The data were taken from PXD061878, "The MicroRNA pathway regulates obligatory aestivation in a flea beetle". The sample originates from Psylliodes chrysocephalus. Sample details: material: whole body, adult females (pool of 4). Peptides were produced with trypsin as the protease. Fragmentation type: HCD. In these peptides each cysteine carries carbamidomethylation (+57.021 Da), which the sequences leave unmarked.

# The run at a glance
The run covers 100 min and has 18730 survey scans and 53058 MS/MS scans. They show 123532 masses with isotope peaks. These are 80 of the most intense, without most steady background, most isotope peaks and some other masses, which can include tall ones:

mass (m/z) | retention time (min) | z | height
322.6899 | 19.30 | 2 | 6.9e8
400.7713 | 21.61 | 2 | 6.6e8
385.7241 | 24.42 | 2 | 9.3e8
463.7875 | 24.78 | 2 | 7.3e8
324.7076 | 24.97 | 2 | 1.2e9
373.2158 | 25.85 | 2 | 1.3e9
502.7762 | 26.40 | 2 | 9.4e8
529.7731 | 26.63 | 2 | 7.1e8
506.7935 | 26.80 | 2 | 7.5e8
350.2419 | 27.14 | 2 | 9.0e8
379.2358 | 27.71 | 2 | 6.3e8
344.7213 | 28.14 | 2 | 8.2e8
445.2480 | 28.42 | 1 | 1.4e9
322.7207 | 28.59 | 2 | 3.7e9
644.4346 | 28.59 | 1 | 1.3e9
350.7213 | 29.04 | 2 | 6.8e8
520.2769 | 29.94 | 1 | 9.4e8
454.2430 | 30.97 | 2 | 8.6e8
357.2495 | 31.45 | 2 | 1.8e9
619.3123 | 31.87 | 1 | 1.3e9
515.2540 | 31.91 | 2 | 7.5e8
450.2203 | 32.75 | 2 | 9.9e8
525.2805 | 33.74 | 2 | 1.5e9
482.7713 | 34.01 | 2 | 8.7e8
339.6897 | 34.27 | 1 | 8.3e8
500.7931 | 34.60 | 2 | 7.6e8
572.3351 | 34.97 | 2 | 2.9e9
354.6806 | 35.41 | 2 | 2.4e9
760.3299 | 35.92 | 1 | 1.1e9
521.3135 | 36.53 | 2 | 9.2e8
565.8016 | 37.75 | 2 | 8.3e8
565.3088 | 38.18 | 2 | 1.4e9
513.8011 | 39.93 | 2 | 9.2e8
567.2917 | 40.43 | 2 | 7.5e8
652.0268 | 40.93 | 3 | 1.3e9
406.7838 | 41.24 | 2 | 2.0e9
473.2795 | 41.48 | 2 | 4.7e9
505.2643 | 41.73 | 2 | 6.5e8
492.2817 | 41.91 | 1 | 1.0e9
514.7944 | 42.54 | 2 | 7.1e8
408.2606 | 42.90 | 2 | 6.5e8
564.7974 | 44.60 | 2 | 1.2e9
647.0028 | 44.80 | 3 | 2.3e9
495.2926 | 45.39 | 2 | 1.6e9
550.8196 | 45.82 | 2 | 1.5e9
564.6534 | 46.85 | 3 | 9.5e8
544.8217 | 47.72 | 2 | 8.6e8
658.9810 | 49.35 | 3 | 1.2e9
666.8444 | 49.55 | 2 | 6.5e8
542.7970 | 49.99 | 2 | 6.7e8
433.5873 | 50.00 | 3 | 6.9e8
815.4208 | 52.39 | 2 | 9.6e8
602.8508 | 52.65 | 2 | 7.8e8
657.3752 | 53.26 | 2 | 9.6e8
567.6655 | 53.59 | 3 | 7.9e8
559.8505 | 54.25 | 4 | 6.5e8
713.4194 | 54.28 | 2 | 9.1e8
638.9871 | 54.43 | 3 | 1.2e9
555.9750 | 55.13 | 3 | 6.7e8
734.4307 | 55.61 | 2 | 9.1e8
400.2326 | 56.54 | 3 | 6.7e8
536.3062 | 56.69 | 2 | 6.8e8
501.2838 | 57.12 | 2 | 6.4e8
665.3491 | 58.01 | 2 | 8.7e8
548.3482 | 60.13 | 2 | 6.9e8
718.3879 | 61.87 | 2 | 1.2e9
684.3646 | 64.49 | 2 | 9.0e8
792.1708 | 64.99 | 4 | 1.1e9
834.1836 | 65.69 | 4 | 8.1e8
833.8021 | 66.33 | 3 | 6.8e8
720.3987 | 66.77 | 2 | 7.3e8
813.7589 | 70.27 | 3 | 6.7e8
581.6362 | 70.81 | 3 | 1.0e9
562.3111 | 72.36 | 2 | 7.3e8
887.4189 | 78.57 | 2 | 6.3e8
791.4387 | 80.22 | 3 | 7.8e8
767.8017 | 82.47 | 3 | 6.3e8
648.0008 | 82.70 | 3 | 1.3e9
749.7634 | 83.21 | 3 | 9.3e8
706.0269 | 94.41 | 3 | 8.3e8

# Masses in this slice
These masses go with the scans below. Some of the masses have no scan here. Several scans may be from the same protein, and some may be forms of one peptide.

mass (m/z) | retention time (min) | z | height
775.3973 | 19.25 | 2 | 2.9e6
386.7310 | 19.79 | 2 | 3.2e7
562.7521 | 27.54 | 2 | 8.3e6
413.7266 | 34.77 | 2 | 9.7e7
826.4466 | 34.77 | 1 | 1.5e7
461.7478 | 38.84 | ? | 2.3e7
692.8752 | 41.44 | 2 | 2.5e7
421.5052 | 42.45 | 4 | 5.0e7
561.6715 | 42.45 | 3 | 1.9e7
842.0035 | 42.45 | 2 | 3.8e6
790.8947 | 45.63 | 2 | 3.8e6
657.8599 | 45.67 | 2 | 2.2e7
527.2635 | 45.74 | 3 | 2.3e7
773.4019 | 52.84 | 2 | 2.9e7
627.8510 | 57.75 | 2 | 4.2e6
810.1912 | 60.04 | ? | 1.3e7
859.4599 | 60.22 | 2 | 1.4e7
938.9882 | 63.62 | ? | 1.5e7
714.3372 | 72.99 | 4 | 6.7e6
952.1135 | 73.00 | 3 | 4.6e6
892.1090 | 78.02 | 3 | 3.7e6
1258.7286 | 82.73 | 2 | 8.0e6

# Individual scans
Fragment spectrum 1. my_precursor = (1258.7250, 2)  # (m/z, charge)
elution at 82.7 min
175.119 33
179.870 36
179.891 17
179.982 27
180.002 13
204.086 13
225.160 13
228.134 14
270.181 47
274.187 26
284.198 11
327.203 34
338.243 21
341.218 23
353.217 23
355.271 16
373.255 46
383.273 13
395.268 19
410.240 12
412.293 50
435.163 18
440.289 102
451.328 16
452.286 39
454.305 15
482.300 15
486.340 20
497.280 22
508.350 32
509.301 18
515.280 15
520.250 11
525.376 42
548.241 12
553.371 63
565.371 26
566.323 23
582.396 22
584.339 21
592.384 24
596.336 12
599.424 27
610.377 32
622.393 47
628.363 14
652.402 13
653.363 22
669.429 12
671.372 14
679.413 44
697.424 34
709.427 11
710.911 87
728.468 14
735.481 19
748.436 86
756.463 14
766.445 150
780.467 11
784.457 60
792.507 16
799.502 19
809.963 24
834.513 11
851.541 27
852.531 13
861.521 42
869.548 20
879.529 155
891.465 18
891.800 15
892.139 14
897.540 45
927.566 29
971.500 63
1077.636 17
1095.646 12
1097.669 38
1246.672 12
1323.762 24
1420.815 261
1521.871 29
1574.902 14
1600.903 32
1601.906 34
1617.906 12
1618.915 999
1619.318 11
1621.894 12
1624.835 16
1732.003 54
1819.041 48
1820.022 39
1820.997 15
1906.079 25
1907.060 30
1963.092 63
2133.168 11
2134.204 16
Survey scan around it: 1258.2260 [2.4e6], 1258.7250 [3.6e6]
Proposed peptide: IGVLGLGSSIPTPPEGIQAELIVVR with an M+1 precursor
Confidence: 99%
From: Carboxypeptidase Q (PSYICH_LOCUS3132, A0A9P0CGI2)
Ion assignments:
1618.915 y15
1420.815 y13
879.529 b10-H2O
766.445 b9-H2O
440.289 b5
710.911 y13^2+
1963.092 y19
553.371 b6
784.457 b9
1732.003 y16
412.293 a5
1819.041 y17
270.181 b3
373.255 y3
897.540 b10
679.413 b8-H2O
525.376 a6
1097.669 y10
1601.906 y15-NH3
697.424 b8
327.203 int. GVLG
175.119 y1
1600.903 y15-H2O
1521.871 y14
927.566 y8
599.424 y5
274.187 y2
1906.079 y18
1323.762 y12
809.963 y15^2+
592.384 b7-H2O
341.218 int. LGLG
582.396 y5-NH3
869.548 a10
486.340 y4
799.502 y7
1077.636 b12-H2O
728.468 y6
228.134 int. GLG
756.463 a9
669.429 a8
1095.646 b12
284.198 int. LGL

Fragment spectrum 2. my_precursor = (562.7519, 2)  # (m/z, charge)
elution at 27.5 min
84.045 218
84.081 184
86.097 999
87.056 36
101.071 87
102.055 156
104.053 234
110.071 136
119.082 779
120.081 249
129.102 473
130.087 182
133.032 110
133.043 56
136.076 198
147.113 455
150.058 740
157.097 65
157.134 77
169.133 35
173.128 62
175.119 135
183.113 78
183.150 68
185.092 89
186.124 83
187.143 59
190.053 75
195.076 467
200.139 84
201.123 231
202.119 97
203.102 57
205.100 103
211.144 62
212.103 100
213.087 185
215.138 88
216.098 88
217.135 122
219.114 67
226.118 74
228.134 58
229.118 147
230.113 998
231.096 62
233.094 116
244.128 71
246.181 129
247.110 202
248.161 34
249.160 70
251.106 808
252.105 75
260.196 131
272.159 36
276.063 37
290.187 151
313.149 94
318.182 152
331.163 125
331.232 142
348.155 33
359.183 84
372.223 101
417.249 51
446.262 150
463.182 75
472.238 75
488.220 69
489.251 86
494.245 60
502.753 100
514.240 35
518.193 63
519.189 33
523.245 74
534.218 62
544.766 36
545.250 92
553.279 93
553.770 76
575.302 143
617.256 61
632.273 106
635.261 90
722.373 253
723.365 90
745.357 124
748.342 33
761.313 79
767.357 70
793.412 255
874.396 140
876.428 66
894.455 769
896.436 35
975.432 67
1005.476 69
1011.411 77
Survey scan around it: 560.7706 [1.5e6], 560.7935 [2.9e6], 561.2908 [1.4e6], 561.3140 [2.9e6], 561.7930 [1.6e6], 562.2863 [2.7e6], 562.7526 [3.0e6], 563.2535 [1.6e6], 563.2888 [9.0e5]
Proposed peptide: IDKDCLETM
Confidence: 99%
From: NIF3-like protein 1 (PSYICH_LOCUS12375, A0A9P0GGH0)
Ion assignments:
86.097 imm(L/I)
251.106 y2
150.058 y1
104.053 imm(M)
201.123 a2
84.045 imm(E-H2O)
84.081 imm(K-NH3)
102.055 imm(E)
229.118 b2
874.396 b7
745.357 b6
233.094 y2-H2O
632.273 b5
635.261 y5-H2O
1011.411 y8
472.238 b4
488.220 b8^2+
975.432 b8
518.193 int. DCLE
133.043 imm(C(cam))
519.189 int. DKDC

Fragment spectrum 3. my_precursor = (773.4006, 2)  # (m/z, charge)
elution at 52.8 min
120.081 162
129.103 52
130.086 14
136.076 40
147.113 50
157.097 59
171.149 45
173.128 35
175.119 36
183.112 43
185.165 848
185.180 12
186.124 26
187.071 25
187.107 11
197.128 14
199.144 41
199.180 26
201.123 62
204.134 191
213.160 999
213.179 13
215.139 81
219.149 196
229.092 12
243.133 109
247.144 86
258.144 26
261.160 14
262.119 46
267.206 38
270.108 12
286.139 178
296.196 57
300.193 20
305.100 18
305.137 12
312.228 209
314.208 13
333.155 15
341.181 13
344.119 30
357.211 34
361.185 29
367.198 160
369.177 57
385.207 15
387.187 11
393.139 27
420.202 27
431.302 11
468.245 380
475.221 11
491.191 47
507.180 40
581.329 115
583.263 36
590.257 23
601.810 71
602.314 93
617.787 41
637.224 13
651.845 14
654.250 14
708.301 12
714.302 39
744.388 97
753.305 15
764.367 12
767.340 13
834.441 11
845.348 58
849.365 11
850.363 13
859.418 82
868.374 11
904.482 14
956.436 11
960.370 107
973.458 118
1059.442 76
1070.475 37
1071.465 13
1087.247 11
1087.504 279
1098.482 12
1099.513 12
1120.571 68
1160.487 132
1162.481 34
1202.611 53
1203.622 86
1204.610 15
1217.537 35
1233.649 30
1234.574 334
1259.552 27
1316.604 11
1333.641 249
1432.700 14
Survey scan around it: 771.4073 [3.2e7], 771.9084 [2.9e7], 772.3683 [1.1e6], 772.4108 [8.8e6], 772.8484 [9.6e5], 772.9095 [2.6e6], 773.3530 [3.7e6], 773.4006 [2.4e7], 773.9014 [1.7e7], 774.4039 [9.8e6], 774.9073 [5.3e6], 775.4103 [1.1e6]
Proposed peptide: IVVFNNDYITYGK
Confidence: 99%
From: Carboxypeptidase Q (PSYICH_LOCUS3132, A0A9P0CGI2)
Ion assignments:
213.160 b2
185.165 a2
468.245 y4
1234.574 y10
1087.504 y9
1333.641 y11
312.228 b3
219.149 int. VF-CO
204.134 y2
120.081 imm(F)
367.198 y3
973.458 y8
581.329 y5
744.388 y6
247.144 int. VF
859.418 y7
215.139 int. IT
129.103 y1-H2O
147.113 y1
491.191 int. FNND
262.119 int. FN
171.149 int. VV-CO
617.787 y10^2+
199.144 int. VV
507.180 int. NNDY
136.076 imm(Y)
1070.475 y9-NH3
1217.537 y10-NH3
344.119 int. NND
361.185 int. VFN
393.139 int. NDY
186.124 y2-H2O
1432.700 y12
130.086 y1-NH3
197.128 int. IT-H2O
229.092 int. NN
956.436 y8-NH3
187.107 y2-NH3
1316.604 y11-NH3
Probably co-isolated: VGEVTVDMMYGGMR (2+, m/z 772.85): b2 157.097, y1 175.119, b3 286.139, b4 385.207, y4 420.202, y5 583.263, y6 714.302, y7 845.348, y8 960.370, y9 1059.442, y10 1160.487, y11 1259.552

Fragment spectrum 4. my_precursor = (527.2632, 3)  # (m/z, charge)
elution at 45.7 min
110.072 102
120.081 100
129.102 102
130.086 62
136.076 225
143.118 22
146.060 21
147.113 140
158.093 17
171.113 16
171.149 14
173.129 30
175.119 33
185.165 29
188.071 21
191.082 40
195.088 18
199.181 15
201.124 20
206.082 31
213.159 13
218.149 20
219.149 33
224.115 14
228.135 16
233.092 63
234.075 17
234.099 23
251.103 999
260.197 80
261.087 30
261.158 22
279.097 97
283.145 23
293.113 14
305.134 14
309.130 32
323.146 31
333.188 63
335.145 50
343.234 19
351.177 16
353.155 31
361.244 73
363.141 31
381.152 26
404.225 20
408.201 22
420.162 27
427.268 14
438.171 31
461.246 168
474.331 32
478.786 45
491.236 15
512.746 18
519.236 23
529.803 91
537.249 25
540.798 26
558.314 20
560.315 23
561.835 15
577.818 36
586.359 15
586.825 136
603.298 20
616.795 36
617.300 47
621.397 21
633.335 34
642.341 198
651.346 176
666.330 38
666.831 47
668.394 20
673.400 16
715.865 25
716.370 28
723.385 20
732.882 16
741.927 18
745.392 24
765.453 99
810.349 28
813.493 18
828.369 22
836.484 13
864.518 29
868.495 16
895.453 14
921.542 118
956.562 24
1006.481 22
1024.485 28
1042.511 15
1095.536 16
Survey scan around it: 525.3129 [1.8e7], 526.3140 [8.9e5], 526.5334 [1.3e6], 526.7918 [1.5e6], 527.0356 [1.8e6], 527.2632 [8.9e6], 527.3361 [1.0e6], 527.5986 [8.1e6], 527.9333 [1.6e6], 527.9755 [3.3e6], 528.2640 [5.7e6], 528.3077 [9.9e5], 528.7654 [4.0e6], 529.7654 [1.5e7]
Proposed peptide: DYEGGHGVGSFLTLK
Confidence: 99%
From: NIF3-like protein 1 (PSYICH_LOCUS12375, A0A9P0GGH0)
Ion assignments:
251.103 a2
136.076 imm(Y)
642.341 y13-H2O^2+
651.346 y13^2+
147.113 y1
586.825 y12^2+
921.542 y9
129.102 y1-H2O
110.072 imm(H)
120.081 imm(F)
765.453 y7
279.097 b2
529.803 y10^2+
260.197 y2
361.244 y3
130.086 y1-NH3
577.818 y12-H2O^2+
309.130 int. GGHG
474.331 y4
261.087 b2-H2O
864.518 y8
381.152 int. EGGH
261.158 int. FL
621.397 y5
558.314 y11^2+
343.234 y3-H2O
195.088 int. GH
351.177 int. GHGV
732.882 y14^2+
293.113 int. YE

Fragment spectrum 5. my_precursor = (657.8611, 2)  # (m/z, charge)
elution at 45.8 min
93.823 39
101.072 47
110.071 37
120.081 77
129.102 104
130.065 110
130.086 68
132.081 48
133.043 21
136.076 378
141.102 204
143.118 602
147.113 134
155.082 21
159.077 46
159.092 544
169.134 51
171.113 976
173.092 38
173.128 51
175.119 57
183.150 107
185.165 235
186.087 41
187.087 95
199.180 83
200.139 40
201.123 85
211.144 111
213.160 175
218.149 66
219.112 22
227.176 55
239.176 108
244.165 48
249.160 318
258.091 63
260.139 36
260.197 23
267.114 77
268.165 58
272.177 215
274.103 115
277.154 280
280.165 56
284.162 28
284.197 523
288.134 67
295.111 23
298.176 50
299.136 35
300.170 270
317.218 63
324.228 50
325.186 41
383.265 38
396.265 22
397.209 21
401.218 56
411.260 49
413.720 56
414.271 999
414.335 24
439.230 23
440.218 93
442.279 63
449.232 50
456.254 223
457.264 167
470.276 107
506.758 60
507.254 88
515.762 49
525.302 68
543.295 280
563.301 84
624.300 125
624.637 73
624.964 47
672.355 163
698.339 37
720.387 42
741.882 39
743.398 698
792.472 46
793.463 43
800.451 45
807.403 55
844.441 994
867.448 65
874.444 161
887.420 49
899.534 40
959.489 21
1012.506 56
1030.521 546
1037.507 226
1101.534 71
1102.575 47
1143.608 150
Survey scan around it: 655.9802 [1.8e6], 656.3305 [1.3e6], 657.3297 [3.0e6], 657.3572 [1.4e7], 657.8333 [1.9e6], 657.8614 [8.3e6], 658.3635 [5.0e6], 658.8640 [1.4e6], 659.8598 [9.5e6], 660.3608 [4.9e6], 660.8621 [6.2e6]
Proposed peptide: AVLWTAEEPGLK with an M+1 precursor
Confidence: 99%
From: Carboxypeptidase Q (PSYICH_LOCUS3132, A0A9P0CGI2)
Ion assignments:
414.271 y4
844.441 y8
171.113 b2
743.398 y7
143.118 a2
1030.521 y9
159.092 imm(W)
284.197 b3
300.170 int. LW
185.165 int. VL-CO
272.177 int. LW-CO
213.160 int. VL
672.355 y6
1143.608 y10
147.113 y1
470.276 b4
129.102 y1-H2O
507.254 y9-NH3^2+
563.301 y10-H2O^2+
130.086 y1-NH3
525.302 y5-H2O
288.134 int. WT
317.218 y3
442.279 a4
506.758 y9-H2O^2+
268.165 int. PGL
1012.506 y9-H2O
401.218 int. LWT
413.720 y8-H2O^2+
515.762 y9^2+
173.092 int. TA
260.139 int. WT-CO
260.197 y2
155.082 int. PG
397.209 int. EPGL

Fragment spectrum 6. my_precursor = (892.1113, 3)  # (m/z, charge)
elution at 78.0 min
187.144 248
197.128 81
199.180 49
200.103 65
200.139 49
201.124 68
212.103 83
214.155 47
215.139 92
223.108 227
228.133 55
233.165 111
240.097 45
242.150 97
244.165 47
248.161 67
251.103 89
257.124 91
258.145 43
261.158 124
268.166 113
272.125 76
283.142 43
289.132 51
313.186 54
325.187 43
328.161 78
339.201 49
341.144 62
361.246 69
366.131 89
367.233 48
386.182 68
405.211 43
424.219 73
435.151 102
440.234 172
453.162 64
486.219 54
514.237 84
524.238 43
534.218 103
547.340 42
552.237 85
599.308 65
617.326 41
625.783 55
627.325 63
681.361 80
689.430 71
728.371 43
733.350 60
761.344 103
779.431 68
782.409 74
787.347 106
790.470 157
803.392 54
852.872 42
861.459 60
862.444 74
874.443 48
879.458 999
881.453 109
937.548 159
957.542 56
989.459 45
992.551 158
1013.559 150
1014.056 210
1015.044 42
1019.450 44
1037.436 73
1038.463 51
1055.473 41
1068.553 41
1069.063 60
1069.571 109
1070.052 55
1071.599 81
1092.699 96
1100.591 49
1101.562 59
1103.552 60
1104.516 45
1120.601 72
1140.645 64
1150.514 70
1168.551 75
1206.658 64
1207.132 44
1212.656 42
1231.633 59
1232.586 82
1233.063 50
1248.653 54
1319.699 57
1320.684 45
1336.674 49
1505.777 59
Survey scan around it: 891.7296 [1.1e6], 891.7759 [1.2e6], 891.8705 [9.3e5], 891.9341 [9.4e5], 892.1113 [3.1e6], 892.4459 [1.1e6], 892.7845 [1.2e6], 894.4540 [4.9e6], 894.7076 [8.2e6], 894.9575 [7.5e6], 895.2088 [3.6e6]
Proposed peptide: SYDSVSSDITIWAQQIPTGSLYNK with an M+1 precursor
Confidence: 99%
From: Carboxypeptidase Q (PSYICH_LOCUS3132, A0A9P0CGI2)
Ion assignments:
879.458 y8
223.108 a2
440.234 y8^2+
992.551 y9
261.158 y2
534.218 b5-H2O
435.151 b4-H2O
366.131 b3
251.103 b2
552.237 b5
681.361 y6
328.161 int. AQQ
1168.551 b11
862.444 y8-NH3
782.409 y7
424.219 y3
1037.436 b10-H2O
1120.601 y10
1150.514 b11-H2O
386.182 int. WAQ
453.162 b4
861.459 y8-H2O
1505.777 y13
1231.633 y11-NH3
1319.699 y12
1248.653 y11
339.201 int. QIP
258.145 int. GSL
524.238 a5
1055.473 b10

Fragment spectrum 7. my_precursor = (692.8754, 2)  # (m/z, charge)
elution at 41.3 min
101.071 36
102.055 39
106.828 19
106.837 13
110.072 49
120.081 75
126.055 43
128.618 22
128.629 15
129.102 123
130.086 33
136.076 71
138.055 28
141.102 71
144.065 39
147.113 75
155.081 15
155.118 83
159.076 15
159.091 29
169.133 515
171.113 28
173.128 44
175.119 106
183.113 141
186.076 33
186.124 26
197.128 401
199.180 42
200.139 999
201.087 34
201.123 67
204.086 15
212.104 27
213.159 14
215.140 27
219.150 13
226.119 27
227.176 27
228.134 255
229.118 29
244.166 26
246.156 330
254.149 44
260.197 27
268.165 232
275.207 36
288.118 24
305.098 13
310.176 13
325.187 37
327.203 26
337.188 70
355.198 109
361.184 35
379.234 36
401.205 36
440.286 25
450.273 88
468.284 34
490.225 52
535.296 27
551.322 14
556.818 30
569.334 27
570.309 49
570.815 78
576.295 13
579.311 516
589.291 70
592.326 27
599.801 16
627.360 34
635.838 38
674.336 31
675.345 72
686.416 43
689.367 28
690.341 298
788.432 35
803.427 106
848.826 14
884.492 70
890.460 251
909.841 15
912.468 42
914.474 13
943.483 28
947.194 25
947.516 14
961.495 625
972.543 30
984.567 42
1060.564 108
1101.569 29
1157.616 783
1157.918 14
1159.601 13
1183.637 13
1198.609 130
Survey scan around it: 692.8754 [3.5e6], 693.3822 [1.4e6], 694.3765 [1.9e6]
Proposed peptide: NIPVASITVEDAR
Confidence: 99%
From: Carboxypeptidase Q (PSYICH_LOCUS3132, A0A9P0CGI2)
Ion assignments:
200.139 a2
1157.616 y11
961.495 y9
579.311 y11^2+
169.133 int. PV-CO
197.128 int. PV
246.156 y2
690.341 y6
228.134 b2
890.460 y8
268.165 int. PVA
183.113 int. SI-H2O
355.198 int. PVAS
1060.564 y10
175.119 y1
803.427 y7
589.291 y5
201.123 int. SI
490.225 y4
570.309 y11-H2O^2+
173.128 int. SI-CO
102.055 imm(E)
325.187 b3
361.184 y3
468.284 int. PVASI
229.118 int. VE
171.113 int. VA
943.483 y9-H2O
569.334 int. PVASIT
215.140 int. IT
159.076 int. AS

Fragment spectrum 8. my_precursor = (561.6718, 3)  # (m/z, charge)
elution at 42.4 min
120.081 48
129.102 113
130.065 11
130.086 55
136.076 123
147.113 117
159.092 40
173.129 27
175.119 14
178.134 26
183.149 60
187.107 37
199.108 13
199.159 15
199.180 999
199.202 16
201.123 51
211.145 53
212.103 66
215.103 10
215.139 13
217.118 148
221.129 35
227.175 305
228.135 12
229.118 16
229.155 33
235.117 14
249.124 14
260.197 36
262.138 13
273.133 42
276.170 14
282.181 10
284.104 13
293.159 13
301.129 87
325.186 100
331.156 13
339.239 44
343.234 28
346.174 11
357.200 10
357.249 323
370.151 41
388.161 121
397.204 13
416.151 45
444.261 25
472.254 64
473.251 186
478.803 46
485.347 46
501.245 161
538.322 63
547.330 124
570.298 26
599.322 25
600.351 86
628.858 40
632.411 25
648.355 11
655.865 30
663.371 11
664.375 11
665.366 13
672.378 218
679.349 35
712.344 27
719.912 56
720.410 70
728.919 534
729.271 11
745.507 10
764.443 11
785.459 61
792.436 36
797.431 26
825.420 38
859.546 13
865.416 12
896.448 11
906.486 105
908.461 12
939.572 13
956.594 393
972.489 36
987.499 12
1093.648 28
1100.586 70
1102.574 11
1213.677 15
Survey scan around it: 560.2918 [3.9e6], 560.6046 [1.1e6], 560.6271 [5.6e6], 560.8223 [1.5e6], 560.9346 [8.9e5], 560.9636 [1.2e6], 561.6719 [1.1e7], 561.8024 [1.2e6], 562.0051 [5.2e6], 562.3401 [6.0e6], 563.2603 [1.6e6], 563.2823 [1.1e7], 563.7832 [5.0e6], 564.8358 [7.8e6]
Proposed peptide: LIISYHPNIFKPLK
Confidence: 99%
From: NIF3-like protein 1 (PSYICH_LOCUS12375, A0A9P0GGH0)
Ion assignments:
199.180 a2
728.919 y12^2+
956.594 y8
357.249 y3
227.175 b2
672.378 y11^2+
501.245 int. ISYH
547.330 y9^2+
136.076 imm(Y)
388.161 int. SYH
147.113 y1
129.102 y1-H2O
325.186 int. PNI
301.129 int. YH
600.351 int. PNIFK
720.410 y12-NH3^2+
212.103 int. PN
472.254 int. PNIF
785.459 y13^2+
183.149 int. PL-CO
719.912 y12-H2O^2+
130.086 y1-NH3
211.145 int. PL
201.123 int. IS
120.081 imm(F)
478.803 y8^2+
485.347 y4
339.239 y3-H2O
273.133 int. YH-CO
370.151 int. SYH-H2O
628.858 y10^2+
260.197 y2
1093.648 y9
173.129 int. IS-CO
632.411 y5
276.170 int. FK
235.117 int. HP
939.572 y8-NH3
859.546 y7
228.135 int. NI
663.371 y11-H2O^2+
745.507 y6

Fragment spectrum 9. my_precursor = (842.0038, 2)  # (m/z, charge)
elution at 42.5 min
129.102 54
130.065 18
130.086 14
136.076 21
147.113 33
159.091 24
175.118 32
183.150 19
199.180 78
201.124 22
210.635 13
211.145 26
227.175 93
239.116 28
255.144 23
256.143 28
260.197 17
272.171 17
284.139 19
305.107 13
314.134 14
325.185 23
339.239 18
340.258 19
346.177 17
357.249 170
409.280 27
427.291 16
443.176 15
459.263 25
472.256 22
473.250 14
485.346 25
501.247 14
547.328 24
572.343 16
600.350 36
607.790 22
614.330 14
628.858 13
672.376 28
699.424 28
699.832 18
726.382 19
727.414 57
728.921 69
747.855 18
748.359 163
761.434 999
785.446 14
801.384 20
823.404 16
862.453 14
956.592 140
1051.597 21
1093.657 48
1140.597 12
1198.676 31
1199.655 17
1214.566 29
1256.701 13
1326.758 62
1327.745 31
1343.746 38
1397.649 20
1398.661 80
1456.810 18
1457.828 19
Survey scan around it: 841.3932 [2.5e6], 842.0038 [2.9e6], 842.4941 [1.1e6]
The same neutral mass as scan 8, in a different charge state and at about the same time. The peaks in common include that scan's y3, y4, y8, y9, y9^2+, y10^2+, y11^2+ and y12^2+.
Proposed peptide: LIISYHPNIFKPLK
Confidence: 99%
From: NIF3-like protein 1 (PSYICH_LOCUS12375, A0A9P0GGH0)
Ion assignments:
357.249 y3
956.592 y8
227.175 b2
199.180 a2
728.921 y12^2+
1326.758 b11
727.414 b6
129.102 y1-H2O
1093.657 y9
1343.746 y11
600.350 int. PNIFK
147.113 y1
1198.676 b10
672.376 y11^2+
409.280 b4-H2O
485.346 y4
547.328 y9^2+
325.185 int. PNI
472.256 int. PNIF
136.076 imm(Y)
1051.597 b9
340.258 b3
339.239 y3-H2O
260.197 y2
572.343 b5-H2O
427.291 b4
501.247 int. ISYH
130.086 y1-NH3
628.858 y10^2+
1256.701 y10

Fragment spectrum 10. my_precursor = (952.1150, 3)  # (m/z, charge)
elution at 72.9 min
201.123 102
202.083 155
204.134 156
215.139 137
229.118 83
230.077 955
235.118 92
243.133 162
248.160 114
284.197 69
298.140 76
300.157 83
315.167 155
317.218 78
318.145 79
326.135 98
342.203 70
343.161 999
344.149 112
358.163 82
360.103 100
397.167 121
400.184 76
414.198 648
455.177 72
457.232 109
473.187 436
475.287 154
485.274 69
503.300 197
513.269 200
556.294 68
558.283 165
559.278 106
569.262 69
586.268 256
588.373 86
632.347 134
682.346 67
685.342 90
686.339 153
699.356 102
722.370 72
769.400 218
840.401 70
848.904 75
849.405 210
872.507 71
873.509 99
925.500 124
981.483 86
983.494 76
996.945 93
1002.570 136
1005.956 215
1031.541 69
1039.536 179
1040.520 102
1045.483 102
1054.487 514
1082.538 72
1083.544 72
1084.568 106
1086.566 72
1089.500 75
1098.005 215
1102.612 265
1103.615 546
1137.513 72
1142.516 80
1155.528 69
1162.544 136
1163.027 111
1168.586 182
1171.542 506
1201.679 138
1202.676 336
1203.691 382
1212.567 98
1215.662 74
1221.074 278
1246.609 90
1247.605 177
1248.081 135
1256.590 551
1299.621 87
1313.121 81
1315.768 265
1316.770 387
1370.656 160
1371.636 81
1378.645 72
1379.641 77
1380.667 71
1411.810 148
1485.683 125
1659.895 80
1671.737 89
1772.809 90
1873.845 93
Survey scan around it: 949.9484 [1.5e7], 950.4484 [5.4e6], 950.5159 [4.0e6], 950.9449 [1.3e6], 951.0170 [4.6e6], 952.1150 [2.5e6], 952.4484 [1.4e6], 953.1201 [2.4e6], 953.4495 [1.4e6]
Proposed peptide: NDIAVFSPHTTWDAMENGVHEWLGK
Confidence: 99%
From: NIF3-like protein 1 (PSYICH_LOCUS12375, A0A9P0GGH0)
Ion assignments:
343.161 b3
230.077 b2
414.198 b4
1256.590 y22^2+
1054.487 y18^2+
1171.542 y20^2+
1221.074 y21^2+
769.400 y6
1005.956 y17^2+
1098.005 y19^2+
513.269 b5
503.300 y4
1168.586 y10
1039.536 y9
1247.605 y22-H2O^2+
1370.656 y12
204.134 y2
202.083 a2
315.167 a3
1162.544 y20-H2O^2+
1248.081 y22-NH3^2+
632.347 y5
1485.683 y13
925.500 y8
397.167 b4-NH3
1163.027 y20-NH3^2+
201.123 int. DI-CO
1045.483 y18-H2O^2+
1212.567 y21-NH3^2+
326.135 b3-NH3
996.945 y17-H2O^2+
1873.845 y16
235.118 int. PH
685.342 b12^2+
1772.809 y15
1671.737 y14
1299.621 y11
981.483 b9
300.157 int. DIA
229.118 int. DI
1313.121 y23^2+
317.218 y3
400.184 int. ENGV
1089.500 y19-NH3^2+
1083.544 b10 13C
1082.538 b10
284.197 int. IAV
485.274 a5

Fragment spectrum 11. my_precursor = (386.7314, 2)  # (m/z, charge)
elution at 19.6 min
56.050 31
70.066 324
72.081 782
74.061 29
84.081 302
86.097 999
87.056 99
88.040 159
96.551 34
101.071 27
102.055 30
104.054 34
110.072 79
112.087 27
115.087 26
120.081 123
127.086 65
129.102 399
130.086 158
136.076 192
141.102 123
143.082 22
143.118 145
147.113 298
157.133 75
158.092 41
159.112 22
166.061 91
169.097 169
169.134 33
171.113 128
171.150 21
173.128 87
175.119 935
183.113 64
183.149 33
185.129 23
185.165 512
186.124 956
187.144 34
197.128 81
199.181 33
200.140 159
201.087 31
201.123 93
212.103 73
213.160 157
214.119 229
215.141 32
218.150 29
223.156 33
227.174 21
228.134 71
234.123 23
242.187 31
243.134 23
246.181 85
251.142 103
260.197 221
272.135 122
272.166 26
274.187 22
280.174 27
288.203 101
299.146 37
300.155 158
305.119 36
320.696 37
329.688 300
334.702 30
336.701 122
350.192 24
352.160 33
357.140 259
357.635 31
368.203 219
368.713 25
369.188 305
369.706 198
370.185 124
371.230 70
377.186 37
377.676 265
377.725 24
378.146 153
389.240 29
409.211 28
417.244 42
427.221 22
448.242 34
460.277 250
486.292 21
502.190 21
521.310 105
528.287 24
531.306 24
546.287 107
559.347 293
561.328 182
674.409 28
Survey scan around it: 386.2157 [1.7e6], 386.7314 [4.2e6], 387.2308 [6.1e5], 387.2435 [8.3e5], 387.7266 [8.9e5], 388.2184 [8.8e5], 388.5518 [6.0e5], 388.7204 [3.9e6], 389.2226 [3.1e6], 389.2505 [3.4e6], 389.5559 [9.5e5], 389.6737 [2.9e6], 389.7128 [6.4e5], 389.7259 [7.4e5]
Proposed peptide: NVVAEIK
Confidence: 75%
From: Carboxypeptidase Q (PSYICH_LOCUS3132, A0A9P0CGI2), if the peptide is right
Ion assignments:
86.097 imm(L/I)
186.124 a2
72.081 imm(V)
129.102 y1-H2O
84.081 imm(K-NH3)
147.113 y1
559.347 y5
460.277 y4
214.119 b2
260.197 y2
130.086 y1-NH3
300.155 int. VAE
87.056 a1
371.230 y3-H2O
242.187 y2-H2O
102.055 imm(E)
389.240 y3
280.174 y5^2+
377.725 p-H2O^2+

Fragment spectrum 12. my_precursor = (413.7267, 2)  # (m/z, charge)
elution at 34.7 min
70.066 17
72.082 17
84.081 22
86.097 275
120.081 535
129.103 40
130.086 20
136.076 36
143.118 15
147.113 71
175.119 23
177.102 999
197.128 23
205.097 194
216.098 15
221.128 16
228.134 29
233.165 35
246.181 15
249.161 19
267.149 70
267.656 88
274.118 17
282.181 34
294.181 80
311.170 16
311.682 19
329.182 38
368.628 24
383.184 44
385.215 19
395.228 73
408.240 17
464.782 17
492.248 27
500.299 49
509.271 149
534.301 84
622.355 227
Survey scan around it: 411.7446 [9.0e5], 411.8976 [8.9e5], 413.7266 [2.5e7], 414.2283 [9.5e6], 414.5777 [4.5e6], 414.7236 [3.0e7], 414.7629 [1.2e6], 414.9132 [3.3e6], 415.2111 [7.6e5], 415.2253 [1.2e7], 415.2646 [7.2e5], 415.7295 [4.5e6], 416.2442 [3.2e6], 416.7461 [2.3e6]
Proposed peptide: GFLNTFK
Confidence: 99%
From: NIF3-like protein 1 (PSYICH_LOCUS12375, A0A9P0GGH0)
Ion assignments:
177.102 a2
120.081 imm(F)
86.097 imm(L/I)
622.355 y5
205.097 b2
509.271 y4
294.181 y2
395.228 y3
147.113 y1
129.103 y1-H2O
329.182 int. LNT
228.134 int. LN
492.248 y4-NH3
84.081 imm(K-NH3)
130.086 y1-NH3
311.682 y5^2+
385.215 y6^2+
311.170 int. LNT-H2O
216.098 int. NT

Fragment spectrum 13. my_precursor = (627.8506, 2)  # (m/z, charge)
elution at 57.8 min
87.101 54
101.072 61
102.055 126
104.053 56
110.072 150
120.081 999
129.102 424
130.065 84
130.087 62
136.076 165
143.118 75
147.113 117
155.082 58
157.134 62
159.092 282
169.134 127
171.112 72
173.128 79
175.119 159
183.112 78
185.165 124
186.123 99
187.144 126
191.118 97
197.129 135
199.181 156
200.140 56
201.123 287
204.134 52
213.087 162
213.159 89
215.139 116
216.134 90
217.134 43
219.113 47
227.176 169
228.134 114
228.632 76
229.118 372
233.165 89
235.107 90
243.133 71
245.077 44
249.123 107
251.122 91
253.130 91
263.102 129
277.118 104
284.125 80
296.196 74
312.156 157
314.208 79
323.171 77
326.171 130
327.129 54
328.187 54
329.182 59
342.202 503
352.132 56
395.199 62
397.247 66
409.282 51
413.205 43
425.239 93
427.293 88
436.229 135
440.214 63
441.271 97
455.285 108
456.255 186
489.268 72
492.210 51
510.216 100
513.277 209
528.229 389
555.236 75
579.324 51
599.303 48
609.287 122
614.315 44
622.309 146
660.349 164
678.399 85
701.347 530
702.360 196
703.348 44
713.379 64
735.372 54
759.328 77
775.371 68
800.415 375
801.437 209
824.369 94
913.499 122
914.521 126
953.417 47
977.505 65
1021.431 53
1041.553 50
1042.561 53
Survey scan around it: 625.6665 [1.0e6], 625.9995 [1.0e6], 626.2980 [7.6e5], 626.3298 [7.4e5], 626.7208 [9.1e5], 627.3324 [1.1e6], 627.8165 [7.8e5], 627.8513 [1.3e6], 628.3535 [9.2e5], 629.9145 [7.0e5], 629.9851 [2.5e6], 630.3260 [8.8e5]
Proposed peptide: LDLIVPDNLDK
Confidence: 99%
From: Carboxypeptidase Q (PSYICH_LOCUS3132, A0A9P0CGI2)
Ion assignments:
701.347 y6
342.202 b3
129.102 y1-H2O
800.415 y7
229.118 b2
201.123 a2
312.156 int. VPD
913.499 y8
147.113 y1
455.285 b4
441.271 int. DLIV
425.239 int. IVPD
427.293 a4
314.208 a3
489.268 y4
440.214 int. PDNL
130.087 y1-NH3
327.129 int. PDN

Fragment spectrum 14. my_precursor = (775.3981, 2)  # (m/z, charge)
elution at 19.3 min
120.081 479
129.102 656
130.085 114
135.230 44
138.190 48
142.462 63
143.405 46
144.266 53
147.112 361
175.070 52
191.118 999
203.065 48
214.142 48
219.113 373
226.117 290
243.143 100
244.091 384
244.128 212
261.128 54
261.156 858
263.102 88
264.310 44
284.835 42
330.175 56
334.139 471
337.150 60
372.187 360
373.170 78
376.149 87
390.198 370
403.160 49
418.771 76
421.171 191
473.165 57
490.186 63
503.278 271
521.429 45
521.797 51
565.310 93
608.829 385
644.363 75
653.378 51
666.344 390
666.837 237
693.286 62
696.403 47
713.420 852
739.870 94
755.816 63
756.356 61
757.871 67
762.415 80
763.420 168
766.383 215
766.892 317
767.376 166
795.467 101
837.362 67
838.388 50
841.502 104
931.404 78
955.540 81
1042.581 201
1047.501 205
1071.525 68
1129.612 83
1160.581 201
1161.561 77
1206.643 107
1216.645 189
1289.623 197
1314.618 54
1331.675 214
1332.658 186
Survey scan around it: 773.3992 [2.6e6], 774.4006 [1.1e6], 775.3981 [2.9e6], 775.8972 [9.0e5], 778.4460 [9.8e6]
Proposed peptide: AFDSSSNKPIIENK
Confidence: 99%
From: NIF3-like protein 1 (PSYICH_LOCUS12375, A0A9P0GGH0)
Ion assignments:
191.118 a2
261.156 y2
713.420 y6
129.102 y1-H2O
120.081 imm(F)
334.139 b3
666.344 y12^2+
608.829 y11^2+
244.091 int. EN
219.113 b2
390.198 y3
147.112 y1
372.187 y3-H2O
766.892 p-NH3^2+
503.278 y4
766.383 p-H2O^2+
1331.675 y12
244.128 y2-NH3
1047.501 b10
1042.581 y9
1160.581 b11
1289.623 b12
421.171 b4
1216.645 y11
130.085 y1-NH3
841.502 y7
243.143 y2-H2O
739.870 y13^2+
565.310 y10^2+
263.102 int. FD
1129.612 y10
955.540 y8
373.170 y3-NH3
837.362 b8
490.186 b5-H2O
330.175 int. SNK
1314.618 y12-NH3
175.070 int. SS
521.797 y9^2+
403.160 b4-H2O
203.065 int. DS
696.403 y6-NH3

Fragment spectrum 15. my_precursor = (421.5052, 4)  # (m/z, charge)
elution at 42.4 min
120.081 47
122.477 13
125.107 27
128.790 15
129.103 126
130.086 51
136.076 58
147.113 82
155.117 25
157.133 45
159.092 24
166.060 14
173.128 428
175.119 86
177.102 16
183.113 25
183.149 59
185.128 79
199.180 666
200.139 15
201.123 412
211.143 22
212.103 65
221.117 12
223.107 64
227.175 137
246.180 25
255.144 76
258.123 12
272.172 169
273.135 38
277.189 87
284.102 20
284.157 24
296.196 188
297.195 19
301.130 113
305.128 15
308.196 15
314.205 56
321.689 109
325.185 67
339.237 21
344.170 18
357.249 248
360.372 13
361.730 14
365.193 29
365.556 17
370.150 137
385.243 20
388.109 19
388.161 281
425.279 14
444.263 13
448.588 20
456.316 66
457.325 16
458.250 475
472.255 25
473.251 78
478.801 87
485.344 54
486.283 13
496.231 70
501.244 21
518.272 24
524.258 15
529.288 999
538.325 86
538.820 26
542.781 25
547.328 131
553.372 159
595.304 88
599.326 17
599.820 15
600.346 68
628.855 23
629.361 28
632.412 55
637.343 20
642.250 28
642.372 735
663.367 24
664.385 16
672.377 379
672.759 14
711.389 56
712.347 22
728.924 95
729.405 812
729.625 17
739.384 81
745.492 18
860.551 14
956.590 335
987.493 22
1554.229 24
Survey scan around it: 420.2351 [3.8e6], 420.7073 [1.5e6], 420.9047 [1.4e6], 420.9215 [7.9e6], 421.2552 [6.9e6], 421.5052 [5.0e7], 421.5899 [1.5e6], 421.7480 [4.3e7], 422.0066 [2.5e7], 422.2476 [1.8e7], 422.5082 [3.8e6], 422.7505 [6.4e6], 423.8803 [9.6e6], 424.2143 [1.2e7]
Same neutral mass as scan 9, in a different charge state and at about the same time. Shared peaks include scan 9's y1, y3, y4, y8, y9^2+, y10^2+, y11^2+ and y12^2+.
Proposed peptide: LIISYHPNIFKPLK
Confidence: 99%
From: NIF3-like protein 1 (PSYICH_LOCUS12375, A0A9P0GGH0)
Ion assignments:
199.180 a2
672.377 y11^2+
956.590 y8
388.161 int. SYH
357.249 y3
296.196 int. IIS-H2O
370.150 int. SYH-H2O
227.175 b2
547.328 y9^2+
129.103 y1-H2O
728.924 y12^2+
478.801 y8^2+
147.113 y1
600.346 int. PNIFK
325.185 int. PNI
136.076 imm(Y)
314.205 int. IIS
632.412 y5
485.344 y4
130.086 y1-NH3
120.081 imm(F)
629.361 y10^2+ 13C
538.820 y9-NH3^2+
472.255 int. PNIF
663.367 y11-H2O^2+
628.855 y10^2+
339.237 y3-H2O
501.244 int. ISYH
448.588 y11^3+
745.492 y6
308.196 y5-NH3^2+
486.283 y12^3+

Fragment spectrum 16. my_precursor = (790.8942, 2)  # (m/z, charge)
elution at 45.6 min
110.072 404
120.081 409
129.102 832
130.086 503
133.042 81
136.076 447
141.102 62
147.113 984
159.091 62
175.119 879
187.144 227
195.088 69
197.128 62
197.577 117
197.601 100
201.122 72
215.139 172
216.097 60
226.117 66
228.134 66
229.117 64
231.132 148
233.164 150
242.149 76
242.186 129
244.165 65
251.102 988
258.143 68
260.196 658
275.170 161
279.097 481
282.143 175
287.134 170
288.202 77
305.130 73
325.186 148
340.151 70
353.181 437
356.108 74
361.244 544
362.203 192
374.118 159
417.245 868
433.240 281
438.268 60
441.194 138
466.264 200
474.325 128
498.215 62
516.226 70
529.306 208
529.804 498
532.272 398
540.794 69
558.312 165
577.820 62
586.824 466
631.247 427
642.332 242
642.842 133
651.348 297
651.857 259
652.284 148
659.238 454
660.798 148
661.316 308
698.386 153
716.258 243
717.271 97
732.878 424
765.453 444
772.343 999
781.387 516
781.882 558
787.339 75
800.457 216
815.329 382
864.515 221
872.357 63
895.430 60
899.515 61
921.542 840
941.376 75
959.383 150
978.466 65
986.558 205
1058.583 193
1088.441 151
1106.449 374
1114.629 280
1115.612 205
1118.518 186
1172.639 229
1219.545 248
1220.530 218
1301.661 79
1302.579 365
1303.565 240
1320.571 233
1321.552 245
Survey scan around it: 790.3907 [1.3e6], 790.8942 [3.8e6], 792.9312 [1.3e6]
Proposed peptide: DYEGGHGVGSFLTLK with an M+1 precursor
Confidence: 99%
From: NIF3-like protein 1 (PSYICH_LOCUS12375, A0A9P0GGH0)
Ion assignments:
251.102 a2
147.113 y1
921.542 y9
129.102 y1-H2O
260.196 y2
781.882 p-NH3^2+
361.244 y3
781.387 p-H2O^2+
130.086 y1-NH3
529.804 y10^2+
279.097 b2
586.824 y12^2+
659.238 b6
136.076 imm(Y)
765.453 y7
631.247 a6
732.878 y14^2+
120.081 imm(F)
110.072 imm(H)
815.329 b8
1106.449 b11
1302.579 b13-H2O
651.348 y13^2+
1219.545 b12
716.258 b7
642.332 y13-H2O^2+
1320.571 b13
1172.639 y12
187.144 int. LT-CO
864.515 y8
1115.612 y11
1058.583 y10
215.139 int. LT
558.312 y11^2+
1088.441 b11-H2O
959.383 b10
660.798 b13^2+
642.842 y13-NH3^2+
242.186 y2-H2O
474.325 y4
1301.661 y13
787.339 a8
941.376 b10-H2O
195.088 int. GH
872.357 b9
197.128 int. LT-H2O
577.820 y12-H2O^2+

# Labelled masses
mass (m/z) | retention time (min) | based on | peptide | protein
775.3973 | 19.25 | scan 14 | AFDSSSNKPIIENK | NIF3-like protein 1 (A0A9P0GGH0)
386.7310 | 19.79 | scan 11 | NVVAEIK (uncertain) | Carboxypeptidase Q (A0A9P0CGI2), if the peptide is right
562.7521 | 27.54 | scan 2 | IDKDCLETM | NIF3-like protein 1 (A0A9P0GGH0)
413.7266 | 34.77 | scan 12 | GFLNTFK | NIF3-like protein 1 (A0A9P0GGH0)
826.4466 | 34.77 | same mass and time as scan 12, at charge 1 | GFLNTFK | NIF3-like protein 1 (A0A9P0GGH0)
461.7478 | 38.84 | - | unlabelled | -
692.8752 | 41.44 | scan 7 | NIPVASITVEDAR | Carboxypeptidase Q (A0A9P0CGI2)
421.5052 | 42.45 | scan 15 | LIISYHPNIFKPLK | NIF3-like protein 1 (A0A9P0GGH0)
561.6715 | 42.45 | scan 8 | LIISYHPNIFKPLK | NIF3-like protein 1 (A0A9P0GGH0)
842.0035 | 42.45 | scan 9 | LIISYHPNIFKPLK | NIF3-like protein 1 (A0A9P0GGH0)
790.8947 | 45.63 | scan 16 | DYEGGHGVGSFLTLK with an M+1 precursor | NIF3-like protein 1 (A0A9P0GGH0)
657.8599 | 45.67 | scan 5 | AVLWTAEEPGLK with an M+1 precursor | Carboxypeptidase Q (A0A9P0CGI2)
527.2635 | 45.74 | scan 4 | DYEGGHGVGSFLTLK | NIF3-like protein 1 (A0A9P0GGH0)
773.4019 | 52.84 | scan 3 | IVVFNNDYITYGK | Carboxypeptidase Q (A0A9P0CGI2)
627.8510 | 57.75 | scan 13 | LDLIVPDNLDK | Carboxypeptidase Q (A0A9P0CGI2)
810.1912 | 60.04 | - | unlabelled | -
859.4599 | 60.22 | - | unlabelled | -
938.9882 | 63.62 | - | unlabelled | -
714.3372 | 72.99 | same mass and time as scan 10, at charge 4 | NDIAVFSPHTTWDAMENGVHEWLGK | NIF3-like protein 1 (A0A9P0GGH0)
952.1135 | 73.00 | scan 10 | NDIAVFSPHTTWDAMENGVHEWLGK | NIF3-like protein 1 (A0A9P0GGH0)
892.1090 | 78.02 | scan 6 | SYDSVSSDITIWAQQIPTGSLYNK with an M+1 precursor | Carboxypeptidase Q (A0A9P0CGI2)
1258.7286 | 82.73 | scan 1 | IGVLGLGSSIPTPPEGIQAELIVVR with an M+1 precursor | Carboxypeptidase Q (A0A9P0CGI2)

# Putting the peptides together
- Scans 1, 3, 5, 6, 7 and 13: 6 peptides of Carboxypeptidase Q (PSYICH_LOCUS3132, A0A9P0CGI2). These scans cover residues 21-45, 63-75, 121-133, 223-234, 295-318 and 333-343 of its 390 residues. Scan 11 may belong here too.
- Scans 2, 4, 8, 9, 10, 12, 14, 15 and 16: 6 peptides of NIF3-like protein 1 (PSYICH_LOCUS12375, A0A9P0GGH0). These scans cover residues 97-110, 128-181, 269-275 and 290-298 of its 298 residues.